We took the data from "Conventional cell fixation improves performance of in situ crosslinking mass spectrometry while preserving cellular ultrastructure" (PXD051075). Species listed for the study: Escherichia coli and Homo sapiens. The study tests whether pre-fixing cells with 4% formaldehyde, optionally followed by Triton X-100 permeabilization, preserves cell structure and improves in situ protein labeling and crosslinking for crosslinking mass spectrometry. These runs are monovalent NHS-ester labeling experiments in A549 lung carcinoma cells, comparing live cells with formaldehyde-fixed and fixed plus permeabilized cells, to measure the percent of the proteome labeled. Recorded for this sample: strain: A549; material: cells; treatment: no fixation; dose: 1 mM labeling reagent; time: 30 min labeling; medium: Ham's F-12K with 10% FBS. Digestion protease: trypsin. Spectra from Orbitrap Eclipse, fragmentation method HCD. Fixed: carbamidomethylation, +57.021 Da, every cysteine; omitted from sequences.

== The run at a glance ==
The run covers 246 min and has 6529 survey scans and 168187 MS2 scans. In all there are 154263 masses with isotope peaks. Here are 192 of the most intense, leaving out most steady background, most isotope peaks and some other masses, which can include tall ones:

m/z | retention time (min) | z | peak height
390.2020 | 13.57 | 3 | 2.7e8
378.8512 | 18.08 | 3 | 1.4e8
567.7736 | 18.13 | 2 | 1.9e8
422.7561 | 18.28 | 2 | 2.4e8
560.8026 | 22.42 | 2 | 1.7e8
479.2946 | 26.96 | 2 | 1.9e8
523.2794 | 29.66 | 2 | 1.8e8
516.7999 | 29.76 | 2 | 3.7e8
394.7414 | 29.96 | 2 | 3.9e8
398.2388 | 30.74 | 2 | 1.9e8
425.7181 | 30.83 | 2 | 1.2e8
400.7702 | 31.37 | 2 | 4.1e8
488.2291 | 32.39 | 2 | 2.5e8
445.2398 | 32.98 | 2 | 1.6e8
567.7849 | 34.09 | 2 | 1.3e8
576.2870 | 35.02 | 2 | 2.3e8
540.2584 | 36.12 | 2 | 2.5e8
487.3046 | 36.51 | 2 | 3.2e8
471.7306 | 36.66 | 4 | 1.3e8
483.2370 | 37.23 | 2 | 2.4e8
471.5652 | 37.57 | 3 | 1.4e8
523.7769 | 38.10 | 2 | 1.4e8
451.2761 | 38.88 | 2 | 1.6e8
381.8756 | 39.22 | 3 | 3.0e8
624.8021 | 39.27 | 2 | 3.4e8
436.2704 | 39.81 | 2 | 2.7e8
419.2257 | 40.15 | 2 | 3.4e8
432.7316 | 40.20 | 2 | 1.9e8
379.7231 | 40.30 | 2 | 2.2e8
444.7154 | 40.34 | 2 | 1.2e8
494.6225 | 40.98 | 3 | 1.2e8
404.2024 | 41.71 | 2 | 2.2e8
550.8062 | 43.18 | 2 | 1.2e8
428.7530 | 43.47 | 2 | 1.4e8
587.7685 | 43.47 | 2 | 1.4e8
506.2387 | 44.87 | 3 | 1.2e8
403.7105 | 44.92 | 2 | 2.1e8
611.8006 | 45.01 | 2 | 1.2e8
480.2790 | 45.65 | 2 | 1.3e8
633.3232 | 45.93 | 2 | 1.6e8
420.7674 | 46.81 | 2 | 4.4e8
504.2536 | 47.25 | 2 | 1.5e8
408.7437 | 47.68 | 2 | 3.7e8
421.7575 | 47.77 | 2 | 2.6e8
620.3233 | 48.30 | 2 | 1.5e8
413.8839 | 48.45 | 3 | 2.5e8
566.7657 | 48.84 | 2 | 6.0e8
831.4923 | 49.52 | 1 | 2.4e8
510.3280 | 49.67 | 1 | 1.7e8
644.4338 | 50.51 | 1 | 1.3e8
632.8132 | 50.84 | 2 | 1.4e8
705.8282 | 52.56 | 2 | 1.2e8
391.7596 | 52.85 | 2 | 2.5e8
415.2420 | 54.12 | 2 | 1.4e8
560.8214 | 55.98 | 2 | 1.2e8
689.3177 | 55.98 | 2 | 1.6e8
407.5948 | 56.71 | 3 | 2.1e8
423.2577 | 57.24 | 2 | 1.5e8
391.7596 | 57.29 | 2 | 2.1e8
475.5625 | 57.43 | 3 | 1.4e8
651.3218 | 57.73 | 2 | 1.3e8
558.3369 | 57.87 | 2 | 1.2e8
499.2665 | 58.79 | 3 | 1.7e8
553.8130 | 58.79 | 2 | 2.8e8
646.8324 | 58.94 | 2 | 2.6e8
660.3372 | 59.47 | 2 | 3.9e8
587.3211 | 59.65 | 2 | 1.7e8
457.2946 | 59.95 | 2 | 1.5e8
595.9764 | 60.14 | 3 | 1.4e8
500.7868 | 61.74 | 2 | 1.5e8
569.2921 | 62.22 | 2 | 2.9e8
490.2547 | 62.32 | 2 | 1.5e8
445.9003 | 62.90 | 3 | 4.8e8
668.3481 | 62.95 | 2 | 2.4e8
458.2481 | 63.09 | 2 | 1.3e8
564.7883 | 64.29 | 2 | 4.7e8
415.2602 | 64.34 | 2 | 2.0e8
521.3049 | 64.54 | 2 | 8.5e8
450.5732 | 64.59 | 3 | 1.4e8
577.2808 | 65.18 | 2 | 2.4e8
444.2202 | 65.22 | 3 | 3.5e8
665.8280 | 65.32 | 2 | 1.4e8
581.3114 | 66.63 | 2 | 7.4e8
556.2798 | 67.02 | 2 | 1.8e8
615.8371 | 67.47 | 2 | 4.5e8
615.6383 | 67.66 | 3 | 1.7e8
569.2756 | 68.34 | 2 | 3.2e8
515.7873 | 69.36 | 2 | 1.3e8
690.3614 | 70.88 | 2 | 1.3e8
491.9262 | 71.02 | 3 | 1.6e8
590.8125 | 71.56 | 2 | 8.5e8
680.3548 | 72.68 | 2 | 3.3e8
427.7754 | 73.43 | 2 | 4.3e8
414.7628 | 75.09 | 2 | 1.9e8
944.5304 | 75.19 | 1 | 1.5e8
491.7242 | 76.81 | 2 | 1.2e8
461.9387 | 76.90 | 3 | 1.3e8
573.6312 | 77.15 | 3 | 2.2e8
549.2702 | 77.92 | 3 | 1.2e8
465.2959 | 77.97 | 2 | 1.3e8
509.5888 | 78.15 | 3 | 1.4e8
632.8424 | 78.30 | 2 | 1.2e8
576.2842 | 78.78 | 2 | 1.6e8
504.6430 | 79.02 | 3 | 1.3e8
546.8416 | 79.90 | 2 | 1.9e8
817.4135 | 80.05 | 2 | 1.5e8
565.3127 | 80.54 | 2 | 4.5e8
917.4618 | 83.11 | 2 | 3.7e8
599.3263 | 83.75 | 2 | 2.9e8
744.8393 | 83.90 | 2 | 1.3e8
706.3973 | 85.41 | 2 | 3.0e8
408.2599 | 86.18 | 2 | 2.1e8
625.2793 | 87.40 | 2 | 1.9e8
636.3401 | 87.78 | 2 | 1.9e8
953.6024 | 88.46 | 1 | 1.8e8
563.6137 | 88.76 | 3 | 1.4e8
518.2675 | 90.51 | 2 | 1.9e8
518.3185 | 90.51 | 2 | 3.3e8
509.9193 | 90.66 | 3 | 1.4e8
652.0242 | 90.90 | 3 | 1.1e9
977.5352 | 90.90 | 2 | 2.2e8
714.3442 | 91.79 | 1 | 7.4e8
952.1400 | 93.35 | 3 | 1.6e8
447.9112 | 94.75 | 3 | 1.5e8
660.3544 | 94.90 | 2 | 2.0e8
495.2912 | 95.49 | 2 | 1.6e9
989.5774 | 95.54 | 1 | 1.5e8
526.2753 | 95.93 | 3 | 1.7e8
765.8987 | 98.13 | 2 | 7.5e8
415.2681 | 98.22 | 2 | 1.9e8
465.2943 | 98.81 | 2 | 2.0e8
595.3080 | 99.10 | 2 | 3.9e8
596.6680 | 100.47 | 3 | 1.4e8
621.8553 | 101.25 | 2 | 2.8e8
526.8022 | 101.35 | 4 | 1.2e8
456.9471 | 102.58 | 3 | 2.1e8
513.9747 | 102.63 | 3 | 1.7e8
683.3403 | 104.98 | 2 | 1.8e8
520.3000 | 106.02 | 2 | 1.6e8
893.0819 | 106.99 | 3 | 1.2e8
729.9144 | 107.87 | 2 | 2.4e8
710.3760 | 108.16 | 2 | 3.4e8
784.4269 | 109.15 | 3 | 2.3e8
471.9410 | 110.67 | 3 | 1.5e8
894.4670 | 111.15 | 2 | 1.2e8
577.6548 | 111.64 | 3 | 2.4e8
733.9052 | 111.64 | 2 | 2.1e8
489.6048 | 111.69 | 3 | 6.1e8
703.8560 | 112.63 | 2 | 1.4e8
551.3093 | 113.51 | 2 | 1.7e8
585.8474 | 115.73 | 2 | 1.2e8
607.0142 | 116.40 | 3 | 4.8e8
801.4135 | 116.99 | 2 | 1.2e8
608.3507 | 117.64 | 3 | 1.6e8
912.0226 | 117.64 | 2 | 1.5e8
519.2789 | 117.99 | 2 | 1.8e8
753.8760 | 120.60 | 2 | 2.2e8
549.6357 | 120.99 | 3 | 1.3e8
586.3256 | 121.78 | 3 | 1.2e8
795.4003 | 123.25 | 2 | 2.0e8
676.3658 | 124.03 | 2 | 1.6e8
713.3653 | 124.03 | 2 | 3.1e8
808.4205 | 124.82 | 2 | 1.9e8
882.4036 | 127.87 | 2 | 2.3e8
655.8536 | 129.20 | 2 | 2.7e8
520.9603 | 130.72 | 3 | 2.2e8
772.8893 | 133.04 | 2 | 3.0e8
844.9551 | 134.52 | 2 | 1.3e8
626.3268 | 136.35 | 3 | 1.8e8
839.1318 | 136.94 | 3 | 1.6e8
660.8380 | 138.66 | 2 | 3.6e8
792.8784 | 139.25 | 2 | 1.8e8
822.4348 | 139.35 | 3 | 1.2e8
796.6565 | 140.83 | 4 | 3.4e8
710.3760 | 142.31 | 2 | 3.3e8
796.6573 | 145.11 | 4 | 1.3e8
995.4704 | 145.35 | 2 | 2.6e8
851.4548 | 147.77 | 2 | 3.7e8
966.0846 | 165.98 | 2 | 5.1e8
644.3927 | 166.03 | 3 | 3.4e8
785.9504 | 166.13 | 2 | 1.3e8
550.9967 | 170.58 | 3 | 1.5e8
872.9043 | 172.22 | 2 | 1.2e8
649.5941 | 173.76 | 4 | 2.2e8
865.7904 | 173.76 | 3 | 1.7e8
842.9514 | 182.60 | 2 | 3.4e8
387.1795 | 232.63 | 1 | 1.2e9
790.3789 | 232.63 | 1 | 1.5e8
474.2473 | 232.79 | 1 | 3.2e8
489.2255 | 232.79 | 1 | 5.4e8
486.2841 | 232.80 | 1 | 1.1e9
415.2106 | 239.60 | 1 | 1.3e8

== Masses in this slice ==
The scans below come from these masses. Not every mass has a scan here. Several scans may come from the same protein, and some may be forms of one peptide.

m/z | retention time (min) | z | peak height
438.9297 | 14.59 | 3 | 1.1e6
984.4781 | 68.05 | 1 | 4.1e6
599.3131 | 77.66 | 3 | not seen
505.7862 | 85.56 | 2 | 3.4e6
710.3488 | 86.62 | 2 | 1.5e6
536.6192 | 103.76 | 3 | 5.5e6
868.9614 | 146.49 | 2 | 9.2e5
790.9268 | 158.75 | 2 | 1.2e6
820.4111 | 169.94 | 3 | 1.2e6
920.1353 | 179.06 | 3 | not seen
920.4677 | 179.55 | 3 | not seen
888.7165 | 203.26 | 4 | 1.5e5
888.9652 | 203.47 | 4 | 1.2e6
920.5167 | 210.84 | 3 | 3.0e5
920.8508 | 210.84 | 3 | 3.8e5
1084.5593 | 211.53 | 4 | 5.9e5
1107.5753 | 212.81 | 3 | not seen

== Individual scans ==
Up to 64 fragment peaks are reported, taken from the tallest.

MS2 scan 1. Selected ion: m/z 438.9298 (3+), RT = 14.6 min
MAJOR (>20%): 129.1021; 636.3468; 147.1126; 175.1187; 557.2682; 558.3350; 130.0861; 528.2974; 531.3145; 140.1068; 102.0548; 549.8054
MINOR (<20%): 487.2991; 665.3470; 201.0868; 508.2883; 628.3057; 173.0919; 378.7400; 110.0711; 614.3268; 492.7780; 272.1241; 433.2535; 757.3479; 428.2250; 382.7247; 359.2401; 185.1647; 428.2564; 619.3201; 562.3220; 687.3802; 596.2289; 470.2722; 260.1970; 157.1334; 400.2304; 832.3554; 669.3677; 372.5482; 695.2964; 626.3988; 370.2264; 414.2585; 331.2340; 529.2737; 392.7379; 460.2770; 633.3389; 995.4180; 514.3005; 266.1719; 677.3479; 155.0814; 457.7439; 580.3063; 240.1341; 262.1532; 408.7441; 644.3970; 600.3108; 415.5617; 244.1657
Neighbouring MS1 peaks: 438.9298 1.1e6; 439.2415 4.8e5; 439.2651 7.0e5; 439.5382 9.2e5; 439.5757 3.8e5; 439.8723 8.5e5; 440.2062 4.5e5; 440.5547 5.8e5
Annotation: 147.1126: y(1), 260.1970: y(2), 331.2340: y(3), 644.3970: y(6), 492.7780: b(9) 2+, 528.2974: b(10) 2+, 129.1021: y(1)-H2O, 130.0861: y(1)-NH3, 102.0548: a(1), 433.2535: prec-NH3 3+
Interpretation: ESVRKAAELALK
Reliability: highly likely
Source protein: Proteasome adapter and scaffold protein ECM29 (ECPAS, Q5VYK3)
Probably mixed in: LAHYHVCCTR, charge 3, m/z 439.54; its peaks: 175.1187: y(1), 596.2289: y(4), 695.2964: y(5), 832.3554: y(6), 995.4180: y(7)

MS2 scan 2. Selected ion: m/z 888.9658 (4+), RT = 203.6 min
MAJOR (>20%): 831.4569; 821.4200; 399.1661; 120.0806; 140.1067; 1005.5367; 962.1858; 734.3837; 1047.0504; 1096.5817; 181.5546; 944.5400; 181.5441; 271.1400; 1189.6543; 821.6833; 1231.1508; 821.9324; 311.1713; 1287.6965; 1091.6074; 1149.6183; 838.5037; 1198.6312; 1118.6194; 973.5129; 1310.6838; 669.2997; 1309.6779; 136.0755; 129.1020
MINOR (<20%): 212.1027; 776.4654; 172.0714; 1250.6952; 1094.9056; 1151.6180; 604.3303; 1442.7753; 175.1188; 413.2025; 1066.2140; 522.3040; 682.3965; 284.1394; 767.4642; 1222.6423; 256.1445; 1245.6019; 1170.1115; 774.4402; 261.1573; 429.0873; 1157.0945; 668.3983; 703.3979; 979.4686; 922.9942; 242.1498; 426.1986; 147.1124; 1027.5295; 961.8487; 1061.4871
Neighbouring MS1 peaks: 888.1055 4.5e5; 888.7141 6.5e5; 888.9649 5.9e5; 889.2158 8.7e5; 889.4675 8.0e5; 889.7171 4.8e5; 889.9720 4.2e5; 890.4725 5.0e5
Annotation: 147.1124: y(1), 604.3303: y(5), 703.3979: y(6), 774.4402: y(7), 831.4569: y(8), 944.5400: y(9), 1091.6074: y(10), 1222.6423: y(11), 1309.6779: y(12), 961.8487: y(26) 3+, 271.1400: b(3), 669.2997: b(6), 979.4686: b(9), 821.4200: b(15)-H2O 2+, 1157.0945: b(21)-NH3 2+, 129.1020: a(2), 242.1498: int(LGA), 311.1713: int(PNV), 399.1661: int(PWD), 426.1986: int(DPNV), 120.0806: immonium F, 136.0755: immonium Y, 962.1858: y(26) 3+ 13C, 1310.6838: y(12) 13C
Interpretation: VGNPWDPNVLYGPLHTK[+56.0262]QAVSMFLGAVEEAKK isolated at M+1
Reliability: less likely
Source protein: Alpha-aminoadipic semialdehyde dehydrogenase (ALDH7A1, P49419), if the peptide is right

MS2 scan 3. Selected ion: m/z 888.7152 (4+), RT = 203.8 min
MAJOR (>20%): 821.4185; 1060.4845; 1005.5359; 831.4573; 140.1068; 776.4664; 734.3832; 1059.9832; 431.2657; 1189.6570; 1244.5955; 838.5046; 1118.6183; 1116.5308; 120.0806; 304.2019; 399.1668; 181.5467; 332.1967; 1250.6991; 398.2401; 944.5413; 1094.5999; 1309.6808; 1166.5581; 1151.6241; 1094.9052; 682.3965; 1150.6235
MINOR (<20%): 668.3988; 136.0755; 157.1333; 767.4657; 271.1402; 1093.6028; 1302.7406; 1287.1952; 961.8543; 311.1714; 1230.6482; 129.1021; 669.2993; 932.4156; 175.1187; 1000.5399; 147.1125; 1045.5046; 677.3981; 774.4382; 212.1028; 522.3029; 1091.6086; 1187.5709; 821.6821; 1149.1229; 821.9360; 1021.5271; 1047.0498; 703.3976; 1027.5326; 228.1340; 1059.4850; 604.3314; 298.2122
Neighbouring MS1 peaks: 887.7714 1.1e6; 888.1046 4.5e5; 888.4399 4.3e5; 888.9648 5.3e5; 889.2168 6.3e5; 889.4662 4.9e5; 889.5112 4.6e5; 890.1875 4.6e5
Annotation: 147.1125: y(1), 604.3314: y(5), 703.3976: y(6), 774.4382: y(7), 831.4573: y(8), 944.5413: y(9), 1091.6086: y(10), 1309.6808: y(12), 1149.1229: y(21) 2+, 1230.6482: y(22) 2+, 1287.1952: y(23) 2+, 961.8543: y(26) 3+, 271.1402: b(3), 669.2993: b(6), 821.4185: b(15)-H2O 2+, 129.1021: a(2), 228.1340: int(GAV), 311.1714: int(PNV), 399.1668: int(PWD), 120.0806: immonium F, 136.0755: immonium Y
Interpretation: VGNPWDPNVLYGPLHTK[+56.0262]QAVSMFLGAVEEAKK
Reliability: less likely
Source protein: Alpha-aminoadipic semialdehyde dehydrogenase (ALDH7A1, P49419), if the peptide is right

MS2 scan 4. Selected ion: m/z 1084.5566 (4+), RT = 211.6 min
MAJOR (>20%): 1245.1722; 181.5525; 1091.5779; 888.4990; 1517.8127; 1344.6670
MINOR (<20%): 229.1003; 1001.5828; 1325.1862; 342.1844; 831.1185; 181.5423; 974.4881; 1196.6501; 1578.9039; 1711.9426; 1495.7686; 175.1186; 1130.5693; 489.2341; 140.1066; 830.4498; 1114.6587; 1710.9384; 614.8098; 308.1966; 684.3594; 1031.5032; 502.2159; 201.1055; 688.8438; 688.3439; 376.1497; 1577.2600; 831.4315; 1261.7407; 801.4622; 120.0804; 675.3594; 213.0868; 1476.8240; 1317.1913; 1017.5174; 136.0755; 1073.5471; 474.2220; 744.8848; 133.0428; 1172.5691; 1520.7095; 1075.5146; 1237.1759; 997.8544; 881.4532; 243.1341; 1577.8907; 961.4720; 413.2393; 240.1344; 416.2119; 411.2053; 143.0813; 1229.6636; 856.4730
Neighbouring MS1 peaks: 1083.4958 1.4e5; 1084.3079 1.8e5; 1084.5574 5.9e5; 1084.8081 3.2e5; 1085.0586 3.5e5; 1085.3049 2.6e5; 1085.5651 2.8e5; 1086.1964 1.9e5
Annotation: 175.1186: y(1), 801.4622: y(6), 888.4990: y(7), 1001.5828: y(8), 1114.6587: y(9), 1261.7407: y(10), 1476.8240: y(13), 1710.9384: y(15), 1091.5779: y(19) 2+, 1196.6501: y(21) 2+, 1245.1722: y(22) 2+, 830.4498: y(22) 3+, 1325.1862: y(23) 2+, 1495.7686: y(26) 2+, 143.0813: b(2), 684.3594: b(7), 831.4315: b(8), 1031.5032: b(10), 1130.5693: b(11), 1344.6670: b(13), 201.1055: int(PM-CO), 229.1003: int(PM), 308.1966: int(PPL), 342.1844: int(PML), 413.2393: int(PTLT), 502.2159: int(PMLC), 120.0804: immonium F, 133.0428: immonium C(cam), 1711.9426: y(15) 13C
Interpretation: AAEPTLTFEAVDVPMLCPPLPWTSPHSGAFLLSPTK[+56.0262]LMR isolated at M+1
Reliability: about even
Source protein: DNA-directed RNA polymerase, mitochondrial (POLRMT, O00411), if the peptide is right

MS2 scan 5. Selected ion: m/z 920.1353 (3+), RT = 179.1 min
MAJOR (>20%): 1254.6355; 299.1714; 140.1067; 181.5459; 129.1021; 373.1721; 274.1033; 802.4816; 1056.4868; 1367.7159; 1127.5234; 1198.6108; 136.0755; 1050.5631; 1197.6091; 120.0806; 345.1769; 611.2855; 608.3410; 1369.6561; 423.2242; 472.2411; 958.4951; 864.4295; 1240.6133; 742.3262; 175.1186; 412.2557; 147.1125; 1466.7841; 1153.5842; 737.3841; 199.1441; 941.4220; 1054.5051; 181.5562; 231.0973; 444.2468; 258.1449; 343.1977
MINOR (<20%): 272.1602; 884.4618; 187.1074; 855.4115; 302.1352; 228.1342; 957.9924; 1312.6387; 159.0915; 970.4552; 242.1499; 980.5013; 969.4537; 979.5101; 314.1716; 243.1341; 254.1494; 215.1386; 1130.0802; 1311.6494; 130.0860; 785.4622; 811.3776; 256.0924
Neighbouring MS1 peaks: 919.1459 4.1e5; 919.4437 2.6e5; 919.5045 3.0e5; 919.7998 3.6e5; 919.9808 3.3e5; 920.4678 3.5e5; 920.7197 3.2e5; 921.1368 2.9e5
Annotation: 147.1125: y(1), 423.2242: y(3), 611.2855: y(5), 742.3262: y(6), 855.4115: y(7), 969.4537: y(8), 1056.4868: y(9), 1127.5234: y(10), 1240.6133: y(11), 1311.6494: y(12), 299.1714: b(3), 412.2557: b(4), 802.4816: b(7), 129.1021: y(1)-H2O, 130.0860: y(1)-NH3, 258.1449: y(2)-H2O, 785.4622: b(7)-NH3, 254.1494: int(LAS-H2O), 272.1602: int(LAS), 302.1352: int(TEA), 314.1716: int(EAL), 343.1977: int(ALAS), 120.0806: immonium F, 136.0755: immonium Y, 970.4552: y(8) 13C
Interpretation: GGK[+56.0262]IYKVPSTETEALASNLMGMFEK isolated at M+1
Reliability: highly likely
Source protein: Rab GDP dissociation inhibitor alpha (GDI1, P31150)

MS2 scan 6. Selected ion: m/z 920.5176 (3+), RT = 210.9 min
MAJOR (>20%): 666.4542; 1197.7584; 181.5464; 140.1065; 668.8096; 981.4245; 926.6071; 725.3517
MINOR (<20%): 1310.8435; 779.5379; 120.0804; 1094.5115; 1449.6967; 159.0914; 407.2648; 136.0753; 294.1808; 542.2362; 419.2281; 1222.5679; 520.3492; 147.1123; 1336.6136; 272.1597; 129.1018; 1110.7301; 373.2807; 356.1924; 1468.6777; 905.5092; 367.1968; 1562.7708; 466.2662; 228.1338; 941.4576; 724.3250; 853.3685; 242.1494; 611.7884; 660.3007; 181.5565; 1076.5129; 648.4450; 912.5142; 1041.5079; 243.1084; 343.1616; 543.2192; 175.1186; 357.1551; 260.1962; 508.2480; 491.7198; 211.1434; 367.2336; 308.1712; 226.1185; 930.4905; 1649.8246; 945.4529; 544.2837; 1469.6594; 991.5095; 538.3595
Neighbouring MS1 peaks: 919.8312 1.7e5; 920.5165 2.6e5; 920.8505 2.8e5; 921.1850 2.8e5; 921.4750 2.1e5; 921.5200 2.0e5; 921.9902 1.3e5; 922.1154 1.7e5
Annotation: 147.1123: y(1), 260.1962: y(2), 373.2807: y(3), 666.4542: y(6), 779.5379: y(7), 926.6071: y(8), 1110.7301: y(9), 1197.7584: y(10), 1310.8435: y(11), 308.1712: b(3), 508.2480: b(5), 724.3250: b(7), 853.3685: b(8), 981.4245: b(9), 1094.5115: b(10), 1222.5679: b(11), 611.7884: b(11) 2+, 1336.6136: b(12), 668.8096: b(12) 2+, 1449.6967: b(13), 725.3517: b(13) 2+, 1562.7708: b(14), 1649.8246: b(15), 129.1018: y(1)-H2O, 660.3007: b(12)-NH3 2+, 211.1434: int(LP), 228.1338: int(NI), 242.1494: int(QL), 243.1084: int(QN), 272.1597: int(SK[+56.0262]), 294.1808: int(PPV), 356.1924: int(LQN), 407.2648: int(LPPV), 419.2281: int(SK[+56.0262]F), 520.3492: int(PPVLL), 120.0804: immonium F
Interpretation: LGHAETDEQLQNIISK[+56.0262]FLPPVLLK
Reliability: highly likely
Source protein: Proteasome adapter and scaffold protein ECM29 (ECPAS, Q5VYK3)

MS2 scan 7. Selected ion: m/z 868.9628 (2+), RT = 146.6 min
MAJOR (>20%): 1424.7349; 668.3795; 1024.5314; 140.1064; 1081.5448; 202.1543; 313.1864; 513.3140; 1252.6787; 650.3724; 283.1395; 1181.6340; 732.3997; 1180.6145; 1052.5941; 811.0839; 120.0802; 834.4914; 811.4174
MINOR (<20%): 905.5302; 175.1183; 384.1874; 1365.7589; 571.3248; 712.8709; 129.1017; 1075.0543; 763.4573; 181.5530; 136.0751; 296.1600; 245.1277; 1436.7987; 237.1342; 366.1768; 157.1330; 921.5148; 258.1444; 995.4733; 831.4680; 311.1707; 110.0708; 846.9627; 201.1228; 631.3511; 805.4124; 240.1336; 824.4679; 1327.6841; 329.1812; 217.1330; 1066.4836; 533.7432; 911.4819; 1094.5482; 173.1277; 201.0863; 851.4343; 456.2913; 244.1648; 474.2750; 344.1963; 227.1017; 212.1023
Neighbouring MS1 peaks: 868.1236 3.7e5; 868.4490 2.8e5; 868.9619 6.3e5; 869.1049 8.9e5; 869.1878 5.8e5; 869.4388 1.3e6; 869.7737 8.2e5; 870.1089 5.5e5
Annotation: 175.1183: y(1), 921.5148: y(8), 1081.5448: y(9), 1180.6145: y(10), 1327.6841: y(11), 1424.7349: y(12), 712.8709: y(12) 2+, 313.1864: b(2), 296.1600: b(2)-NH3, 157.1330: a(1), 344.1963: int(PFV), 120.0802: immonium F
Interpretation: K[+56.0262]QPFVCSSLLQFAR
Reliability: more likely than not
Source protein: ATP-dependent RNA helicase SUPV3L1, mitochondrial (SUPV3L1, Q8IYB8), if the peptide is right

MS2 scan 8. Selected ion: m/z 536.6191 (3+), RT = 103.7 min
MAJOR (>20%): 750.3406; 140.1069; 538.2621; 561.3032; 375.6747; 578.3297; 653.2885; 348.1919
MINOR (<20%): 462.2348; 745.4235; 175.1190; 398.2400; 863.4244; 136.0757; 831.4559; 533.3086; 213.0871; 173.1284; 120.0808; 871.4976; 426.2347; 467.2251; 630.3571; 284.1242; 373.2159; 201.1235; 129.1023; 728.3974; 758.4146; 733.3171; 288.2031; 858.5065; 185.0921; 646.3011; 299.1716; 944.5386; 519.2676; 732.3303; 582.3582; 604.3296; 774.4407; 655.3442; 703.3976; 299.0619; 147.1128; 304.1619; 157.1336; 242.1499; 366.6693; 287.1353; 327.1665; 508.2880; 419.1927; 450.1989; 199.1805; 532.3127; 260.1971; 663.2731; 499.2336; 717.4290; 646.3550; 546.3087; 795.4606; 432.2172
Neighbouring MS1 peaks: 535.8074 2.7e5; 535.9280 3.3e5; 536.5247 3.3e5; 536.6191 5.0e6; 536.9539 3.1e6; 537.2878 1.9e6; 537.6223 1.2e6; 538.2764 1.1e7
Annotation: 147.1128: y(1), 604.3296: y(5), 703.3976: y(6), 774.4407: y(7), 831.4559: y(8), 944.5386: y(9), 546.3087: y(10) 2+, 655.3442: y(12) 2+, 299.1716: b(3), 129.1023: y(1)-H2O, 499.2336: b(5)-H2O, 646.3011: b(6)-H2O, 120.0808: immonium F
Interpretation: QAVSMFLGAVEEAKK
Reliability: highly likely
Source protein: Alpha-aminoadipic semialdehyde dehydrogenase (ALDH7A1, P49419)

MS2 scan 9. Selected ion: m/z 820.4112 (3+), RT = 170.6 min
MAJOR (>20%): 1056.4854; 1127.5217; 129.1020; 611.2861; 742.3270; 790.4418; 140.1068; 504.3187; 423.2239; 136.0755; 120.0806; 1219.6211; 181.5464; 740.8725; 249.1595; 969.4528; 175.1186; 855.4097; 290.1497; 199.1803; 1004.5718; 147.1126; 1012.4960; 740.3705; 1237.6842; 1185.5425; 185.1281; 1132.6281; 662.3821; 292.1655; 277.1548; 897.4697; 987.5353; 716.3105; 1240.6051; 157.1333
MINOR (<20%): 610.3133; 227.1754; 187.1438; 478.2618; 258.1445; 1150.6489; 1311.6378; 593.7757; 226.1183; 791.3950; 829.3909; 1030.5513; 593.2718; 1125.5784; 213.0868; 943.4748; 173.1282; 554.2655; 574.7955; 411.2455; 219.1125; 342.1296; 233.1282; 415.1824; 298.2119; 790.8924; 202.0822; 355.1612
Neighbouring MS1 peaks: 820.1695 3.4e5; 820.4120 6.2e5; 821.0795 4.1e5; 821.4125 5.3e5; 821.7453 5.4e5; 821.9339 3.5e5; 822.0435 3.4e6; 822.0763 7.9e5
Annotation: 147.1126: y(1), 423.2239: y(3), 554.2655: y(4), 611.2861: y(5), 742.3270: y(6), 855.4097: y(7), 969.4528: y(8), 1056.4854: y(9), 1127.5217: y(10), 1240.6051: y(11), 1311.6378: y(12), 277.1548: b(2), 504.3187: b(4), 574.7955: b(10) 2+, 1219.6211: b(11), 610.3133: b(11) 2+, 129.1020: y(1)-H2O, 258.1445: y(2)-H2O, 593.2718: y(5)-H2O, 249.1595: a(2), 157.1333: int(AL-CO), 185.1281: int(AL), 202.0822: int(SN), 292.1655: int(YK), 415.1824: int(PSTE), 120.0806: immonium F, 136.0755: immonium Y
Interpretation: IYKVPSTETEALASNLMGMFEK
Reliability: almost certain
Source protein: Rab GDP dissociation inhibitor alpha (GDI1, P31150)

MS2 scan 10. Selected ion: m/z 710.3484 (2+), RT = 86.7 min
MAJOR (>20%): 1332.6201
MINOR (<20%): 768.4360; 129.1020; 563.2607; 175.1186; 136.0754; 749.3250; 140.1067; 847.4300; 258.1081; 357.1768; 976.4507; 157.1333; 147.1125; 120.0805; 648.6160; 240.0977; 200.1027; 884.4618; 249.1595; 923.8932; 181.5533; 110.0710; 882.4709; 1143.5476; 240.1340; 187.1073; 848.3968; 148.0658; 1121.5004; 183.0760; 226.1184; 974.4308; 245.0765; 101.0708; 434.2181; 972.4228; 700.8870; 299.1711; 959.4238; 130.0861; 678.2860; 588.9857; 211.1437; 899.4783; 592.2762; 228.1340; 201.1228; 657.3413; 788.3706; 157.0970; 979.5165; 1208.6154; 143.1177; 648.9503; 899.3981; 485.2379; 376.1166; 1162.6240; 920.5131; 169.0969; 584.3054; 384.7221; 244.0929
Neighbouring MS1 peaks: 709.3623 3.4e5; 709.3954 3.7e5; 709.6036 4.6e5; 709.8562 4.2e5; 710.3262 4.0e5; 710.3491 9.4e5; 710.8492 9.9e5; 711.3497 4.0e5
Annotation: 175.1186: y(1), 768.4360: y(7), 384.7221: y(7) 2+, 899.4783: y(8), 1143.5476: y(10), 749.3250: b(6), 249.1595: a(2), 101.0708: immonium Q, 136.0754: immonium Y
Interpretation: LYDEMPPSALQR
Reliability: about even
Source protein: Plakophilin-3 (PKP3, Q9Y446), if the peptide is right

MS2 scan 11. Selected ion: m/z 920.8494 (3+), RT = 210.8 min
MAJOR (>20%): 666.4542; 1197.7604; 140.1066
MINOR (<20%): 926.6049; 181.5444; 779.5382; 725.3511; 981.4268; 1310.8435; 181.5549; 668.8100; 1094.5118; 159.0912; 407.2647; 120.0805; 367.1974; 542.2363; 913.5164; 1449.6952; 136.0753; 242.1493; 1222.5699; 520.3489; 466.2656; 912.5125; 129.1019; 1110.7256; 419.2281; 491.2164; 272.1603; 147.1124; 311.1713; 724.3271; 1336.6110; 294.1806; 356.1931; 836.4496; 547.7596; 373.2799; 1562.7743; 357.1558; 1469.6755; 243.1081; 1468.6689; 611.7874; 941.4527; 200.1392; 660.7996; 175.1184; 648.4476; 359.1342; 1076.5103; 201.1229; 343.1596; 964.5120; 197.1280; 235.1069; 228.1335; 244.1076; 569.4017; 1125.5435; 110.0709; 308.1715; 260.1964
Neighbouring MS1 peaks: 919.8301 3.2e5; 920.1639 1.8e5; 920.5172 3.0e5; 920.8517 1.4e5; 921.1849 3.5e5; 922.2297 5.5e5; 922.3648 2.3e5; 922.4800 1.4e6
Annotation: 147.1124: y(1), 260.1964: y(2), 373.2799: y(3), 569.4017: y(5), 666.4542: y(6), 779.5382: y(7), 926.6049: y(8), 1110.7256: y(9), 1197.7604: y(10), 1310.8435: y(11), 308.1715: b(3), 724.3271: b(7), 981.4268: b(9), 491.2164: b(9) 2+, 1094.5118: b(10), 547.7596: b(10) 2+, 1222.5699: b(11), 611.7874: b(11) 2+, 1336.6110: b(12), 668.8100: b(12) 2+, 1449.6952: b(13), 725.3511: b(13) 2+, 1562.7743: b(14), 129.1019: y(1)-H2O, 197.1280: int(PV), 200.1392: int(NI-CO), 201.1229: int(IS), 228.1335: int(NI), 242.1493: int(QL), 243.1081: int(QN), 272.1603: int(SK[+56.0262]), 294.1806: int(PPV), 356.1931: int(LQN), 407.2647: int(LPPV), 419.2281: int(SK[+56.0262]F), 520.3489: int(PPVLL), 110.0709: immonium H, 120.0805: immonium F
Interpretation: LGHAETDEQLQNIISK[+56.0262]FLPPVLLK isolated at M+1
Reliability: highly likely
Source protein: Proteasome adapter and scaffold protein ECM29 (ECPAS, Q5VYK3)

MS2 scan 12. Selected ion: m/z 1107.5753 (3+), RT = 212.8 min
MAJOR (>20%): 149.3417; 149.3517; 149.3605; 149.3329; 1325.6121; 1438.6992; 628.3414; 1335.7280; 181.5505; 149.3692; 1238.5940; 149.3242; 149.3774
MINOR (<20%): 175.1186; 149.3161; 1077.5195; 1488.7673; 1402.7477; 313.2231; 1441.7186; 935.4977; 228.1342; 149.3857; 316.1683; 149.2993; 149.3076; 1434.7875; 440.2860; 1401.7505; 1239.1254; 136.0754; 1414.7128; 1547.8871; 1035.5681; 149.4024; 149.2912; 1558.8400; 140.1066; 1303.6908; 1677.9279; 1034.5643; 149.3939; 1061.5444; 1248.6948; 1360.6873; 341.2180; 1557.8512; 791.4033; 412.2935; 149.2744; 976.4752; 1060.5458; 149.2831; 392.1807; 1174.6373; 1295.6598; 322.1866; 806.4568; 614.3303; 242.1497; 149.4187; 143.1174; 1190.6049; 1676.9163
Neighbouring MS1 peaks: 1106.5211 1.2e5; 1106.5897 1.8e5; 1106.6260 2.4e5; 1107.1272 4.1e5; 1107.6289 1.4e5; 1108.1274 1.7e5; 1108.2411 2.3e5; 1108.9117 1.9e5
Annotation: 175.1186: y(1), 806.4568: y(7), 935.4977: y(8), 1034.5643: y(9), 1248.6948: y(11), 1335.7280: y(12), 1434.7875: y(13), 1547.8871: y(14), 1676.9163: y(15), 228.1342: b(3), 341.2180: b(4), 440.2860: b(5), 143.1174: a(2), 313.2231: a(4), 412.2935: a(5), 136.0754: immonium Y, 1035.5681: y(9) 13C, 1677.9279: y(15) 13C
Interpretation: GLGLVYELGNEQDQQELVSTLVETLMTGKR
Reliability: highly likely
Source protein: Proteasome adapter and scaffold protein ECM29 (ECPAS, Q5VYK3)

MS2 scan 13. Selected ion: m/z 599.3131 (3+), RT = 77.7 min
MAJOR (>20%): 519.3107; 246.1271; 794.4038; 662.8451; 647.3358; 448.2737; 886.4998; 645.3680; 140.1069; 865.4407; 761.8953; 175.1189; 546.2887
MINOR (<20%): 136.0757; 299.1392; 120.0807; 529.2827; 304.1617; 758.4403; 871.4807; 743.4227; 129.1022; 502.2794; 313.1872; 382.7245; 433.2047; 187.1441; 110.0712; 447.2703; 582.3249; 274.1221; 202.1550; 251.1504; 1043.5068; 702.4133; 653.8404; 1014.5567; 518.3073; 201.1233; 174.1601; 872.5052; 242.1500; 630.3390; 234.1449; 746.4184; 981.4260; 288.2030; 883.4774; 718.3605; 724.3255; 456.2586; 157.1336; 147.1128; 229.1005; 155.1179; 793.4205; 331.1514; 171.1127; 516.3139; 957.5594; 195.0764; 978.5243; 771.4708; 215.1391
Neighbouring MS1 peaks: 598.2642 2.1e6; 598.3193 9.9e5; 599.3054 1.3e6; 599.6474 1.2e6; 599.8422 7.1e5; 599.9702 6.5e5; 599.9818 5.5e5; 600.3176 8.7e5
Relative to scan 6, the neutral mass is about 963.61 Da lighter. The peaks in common include scan 6's b(7), b(9) and y(1). Shifted by that mass: that scan's y(10) to 234.1449 (y(2) here).
Annotation: 147.1128: y(1), 234.1449: y(2), 702.4133: y(6), 171.1127: b(2), 724.3255: b(7), 981.4260: b(9), 129.1022: y(1)-H2O, 110.0712: immonium H
Interpretation: LGHAETDEQLQNIISK
Reliability: highly likely
Source protein: Proteasome adapter and scaffold protein ECM29 (ECPAS, Q5VYK3)
Probably mixed in: NPHLNKDLAFTLEER, charge 3, m/z 599.65; its peaks: 175.1189: y(1), 304.1617: y(2), 433.2047: y(3), 546.2887: y(4), 647.3358: y(5), 794.4038: y(6), 865.4407: y(7), 978.5243: y(8)

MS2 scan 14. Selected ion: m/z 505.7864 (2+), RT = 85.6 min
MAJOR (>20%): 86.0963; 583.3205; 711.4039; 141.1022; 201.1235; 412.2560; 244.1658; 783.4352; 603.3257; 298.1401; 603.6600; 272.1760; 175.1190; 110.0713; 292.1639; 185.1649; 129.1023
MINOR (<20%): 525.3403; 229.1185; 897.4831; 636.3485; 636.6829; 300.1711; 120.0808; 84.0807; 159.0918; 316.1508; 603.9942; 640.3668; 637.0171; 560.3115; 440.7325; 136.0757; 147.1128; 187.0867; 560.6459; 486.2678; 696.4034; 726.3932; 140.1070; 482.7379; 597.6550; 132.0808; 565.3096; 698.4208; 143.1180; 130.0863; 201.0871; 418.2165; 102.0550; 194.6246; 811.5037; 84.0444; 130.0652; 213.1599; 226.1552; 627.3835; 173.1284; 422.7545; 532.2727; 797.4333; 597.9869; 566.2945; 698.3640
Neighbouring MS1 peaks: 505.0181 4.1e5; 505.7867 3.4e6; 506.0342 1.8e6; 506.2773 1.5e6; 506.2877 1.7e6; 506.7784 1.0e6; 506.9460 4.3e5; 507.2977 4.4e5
Annotation: 147.1128: y(1), 244.1658: y(2), 412.2560: y(4), 525.3403: y(5), 640.3668: y(6), 711.4039: y(7), 897.4831: y(8), 300.1711: b(2), 129.1023: y(1)-H2O, 130.0863: y(1)-NH3, 226.1552: y(2)-H2O, 440.7325: y(8)-NH3 2+, 272.1760: a(2), 84.0807: immonium K-NH3, 86.0963: immonium L/I, 159.0918: immonium W
Interpretation: IWADIPAPK
Reliability: almost certain
Source protein: Alpha-aminoadipic semialdehyde dehydrogenase (ALDH7A1, P49419)

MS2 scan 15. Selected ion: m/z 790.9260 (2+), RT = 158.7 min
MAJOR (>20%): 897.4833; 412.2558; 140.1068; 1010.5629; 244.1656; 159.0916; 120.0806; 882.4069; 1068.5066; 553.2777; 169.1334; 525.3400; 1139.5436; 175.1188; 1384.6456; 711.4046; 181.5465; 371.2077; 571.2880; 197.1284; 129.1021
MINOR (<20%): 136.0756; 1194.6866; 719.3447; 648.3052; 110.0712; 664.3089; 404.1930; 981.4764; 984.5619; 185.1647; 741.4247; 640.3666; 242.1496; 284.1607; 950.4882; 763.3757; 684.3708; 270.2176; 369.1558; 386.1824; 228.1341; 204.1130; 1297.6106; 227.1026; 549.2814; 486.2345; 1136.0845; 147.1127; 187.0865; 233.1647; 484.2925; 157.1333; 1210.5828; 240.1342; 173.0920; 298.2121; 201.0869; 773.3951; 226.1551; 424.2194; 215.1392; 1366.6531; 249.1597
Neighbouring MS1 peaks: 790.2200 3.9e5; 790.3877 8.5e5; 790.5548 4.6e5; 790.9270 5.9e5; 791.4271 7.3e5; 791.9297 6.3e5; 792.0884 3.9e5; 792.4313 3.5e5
Compared with scan 14, this peptide measures about 570.28 Da heavier. Recurring here: that scan's y(1), y(2), y(4), y(5), y(6), y(7) and y(8).
Annotation: 147.1127: y(1), 244.1656: y(2), 412.2558: y(4), 525.3400: y(5), 640.3666: y(6), 711.4046: y(7), 897.4833: y(8), 1010.5629: y(9), 1194.6866: y(10), 201.0869: b(2), 571.2880: b(4), 684.3708: b(5), 129.1021: y(1)-H2O, 226.1551: y(2)-H2O, 369.1558: b(3)-H2O, 553.2777: b(4)-H2O, 173.0920: a(2), 270.2176: int(K[+56.0262]I-CO), 298.2121: int(K[+56.0262]I), 371.2077: int(WK[+56.0262]), 484.2925: int(WK[+56.0262]I), 486.2345: int(IWAD), 159.0916: immonium W
Interpretation: EAWK[+56.0262]IWADIPAPK
Reliability: highly likely
Source protein: Alpha-aminoadipic semialdehyde dehydrogenase (ALDH7A1, P49419)

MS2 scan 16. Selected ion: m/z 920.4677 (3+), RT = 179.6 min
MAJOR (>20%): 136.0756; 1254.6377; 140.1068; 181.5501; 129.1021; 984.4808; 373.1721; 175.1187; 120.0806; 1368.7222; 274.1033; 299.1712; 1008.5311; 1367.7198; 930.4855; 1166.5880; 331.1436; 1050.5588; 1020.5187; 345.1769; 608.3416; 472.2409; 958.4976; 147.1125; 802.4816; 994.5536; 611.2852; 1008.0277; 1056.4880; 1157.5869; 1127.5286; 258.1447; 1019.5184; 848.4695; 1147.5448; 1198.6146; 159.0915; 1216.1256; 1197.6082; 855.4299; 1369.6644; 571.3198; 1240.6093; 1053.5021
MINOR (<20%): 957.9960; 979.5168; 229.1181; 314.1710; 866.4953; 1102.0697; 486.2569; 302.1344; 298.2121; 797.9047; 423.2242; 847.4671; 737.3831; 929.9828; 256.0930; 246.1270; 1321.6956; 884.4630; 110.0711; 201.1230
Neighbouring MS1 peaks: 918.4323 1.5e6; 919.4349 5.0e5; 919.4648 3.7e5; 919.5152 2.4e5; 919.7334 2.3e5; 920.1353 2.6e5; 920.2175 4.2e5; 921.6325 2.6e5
Annotation: 147.1125: y(1), 423.2242: y(3), 611.2852: y(5), 1056.4880: y(9), 1127.5286: y(10), 1240.6093: y(11), 299.1712: b(3), 802.4816: b(7), 1008.5311: b(19) 2+, 129.1021: y(1)-H2O, 258.1447: y(2)-H2O, 302.1344: int(TEA), 314.1710: int(EAL), 120.0806: immonium F, 136.0756: immonium Y
Interpretation: GGK[+56.0262]IYKVPSTETEALASNLMGMFEK isolated at M+2
Reliability: about even
Source protein: Rab GDP dissociation inhibitor alpha (GDI1, P31150), if the peptide is right

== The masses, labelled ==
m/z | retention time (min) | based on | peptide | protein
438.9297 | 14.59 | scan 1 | ESVRKAAELALK | ECPAS
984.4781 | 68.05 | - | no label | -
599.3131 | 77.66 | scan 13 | LGHAETDEQLQNIISK | ECPAS
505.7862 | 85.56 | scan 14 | IWADIPAPK | ALDH7A1
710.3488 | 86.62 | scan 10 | LYDEMPPSALQR (only a guess) | PKP3, if the peptide is right
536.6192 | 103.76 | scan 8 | QAVSMFLGAVEEAKK | ALDH7A1
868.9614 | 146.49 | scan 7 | K[+56.0262]QPFVCSSLLQFAR (uncertain) | SUPV3L1, if the peptide is right
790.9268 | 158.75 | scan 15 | EAWK[+56.0262]IWADIPAPK | ALDH7A1
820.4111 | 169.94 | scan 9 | IYKVPSTETEALASNLMGMFEK | GDI1
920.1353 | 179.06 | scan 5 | GGK[+56.0262]IYKVPSTETEALASNLMGMFEK isolated at M+1 | GDI1
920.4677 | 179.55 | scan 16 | GGK[+56.0262]IYKVPSTETEALASNLMGMFEK isolated at M+2 (only a guess) | GDI1, if the peptide is right
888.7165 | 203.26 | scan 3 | VGNPWDPNVLYGPLHTK[+56.0262]QAVSMFLGAVEEAKK (only a guess) | ALDH7A1, if the peptide is right
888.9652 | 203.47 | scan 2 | VGNPWDPNVLYGPLHTK[+56.0262]QAVSMFLGAVEEAKK isolated at M+1 (only a guess) | ALDH7A1, if the peptide is right
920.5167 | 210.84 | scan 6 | LGHAETDEQLQNIISK[+56.0262]FLPPVLLK | ECPAS
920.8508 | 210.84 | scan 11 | LGHAETDEQLQNIISK[+56.0262]FLPPVLLK isolated at M+1 | ECPAS
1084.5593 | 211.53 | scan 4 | AAEPTLTFEAVDVPMLCPPLPWTSPHSGAFLLSPTK[+56.0262]LMR isolated at M+1 (only a guess) | POLRMT, if the peptide is right
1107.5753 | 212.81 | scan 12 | GLGLVYELGNEQDQQELVSTLVETLMTGKR | ECPAS

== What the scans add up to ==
- Scans 1, 6, 11, 12 and 13: 4 peptides of Proteasome adapter and scaffold protein ECM29 (ECPAS, Q5VYK3). These scans cover residues 23-46, 1008-1037 and 1218-1229 of its 1845 residues.
- Scans 5 and 9: 2 peptides of Rab GDP dissociation inhibitor alpha (GDI1, P31150). These scans cover residues 113-137 of its 447 residues. Scan 16 may belong here too.
- Scans 8, 14 and 15: 3 peptides of Alpha-aminoadipic semialdehyde dehydrogenase (ALDH7A1, P49419). These scans cover residues 97-109 and 376-390 of its 539 residues. Scans 2 and 3 may belong here too.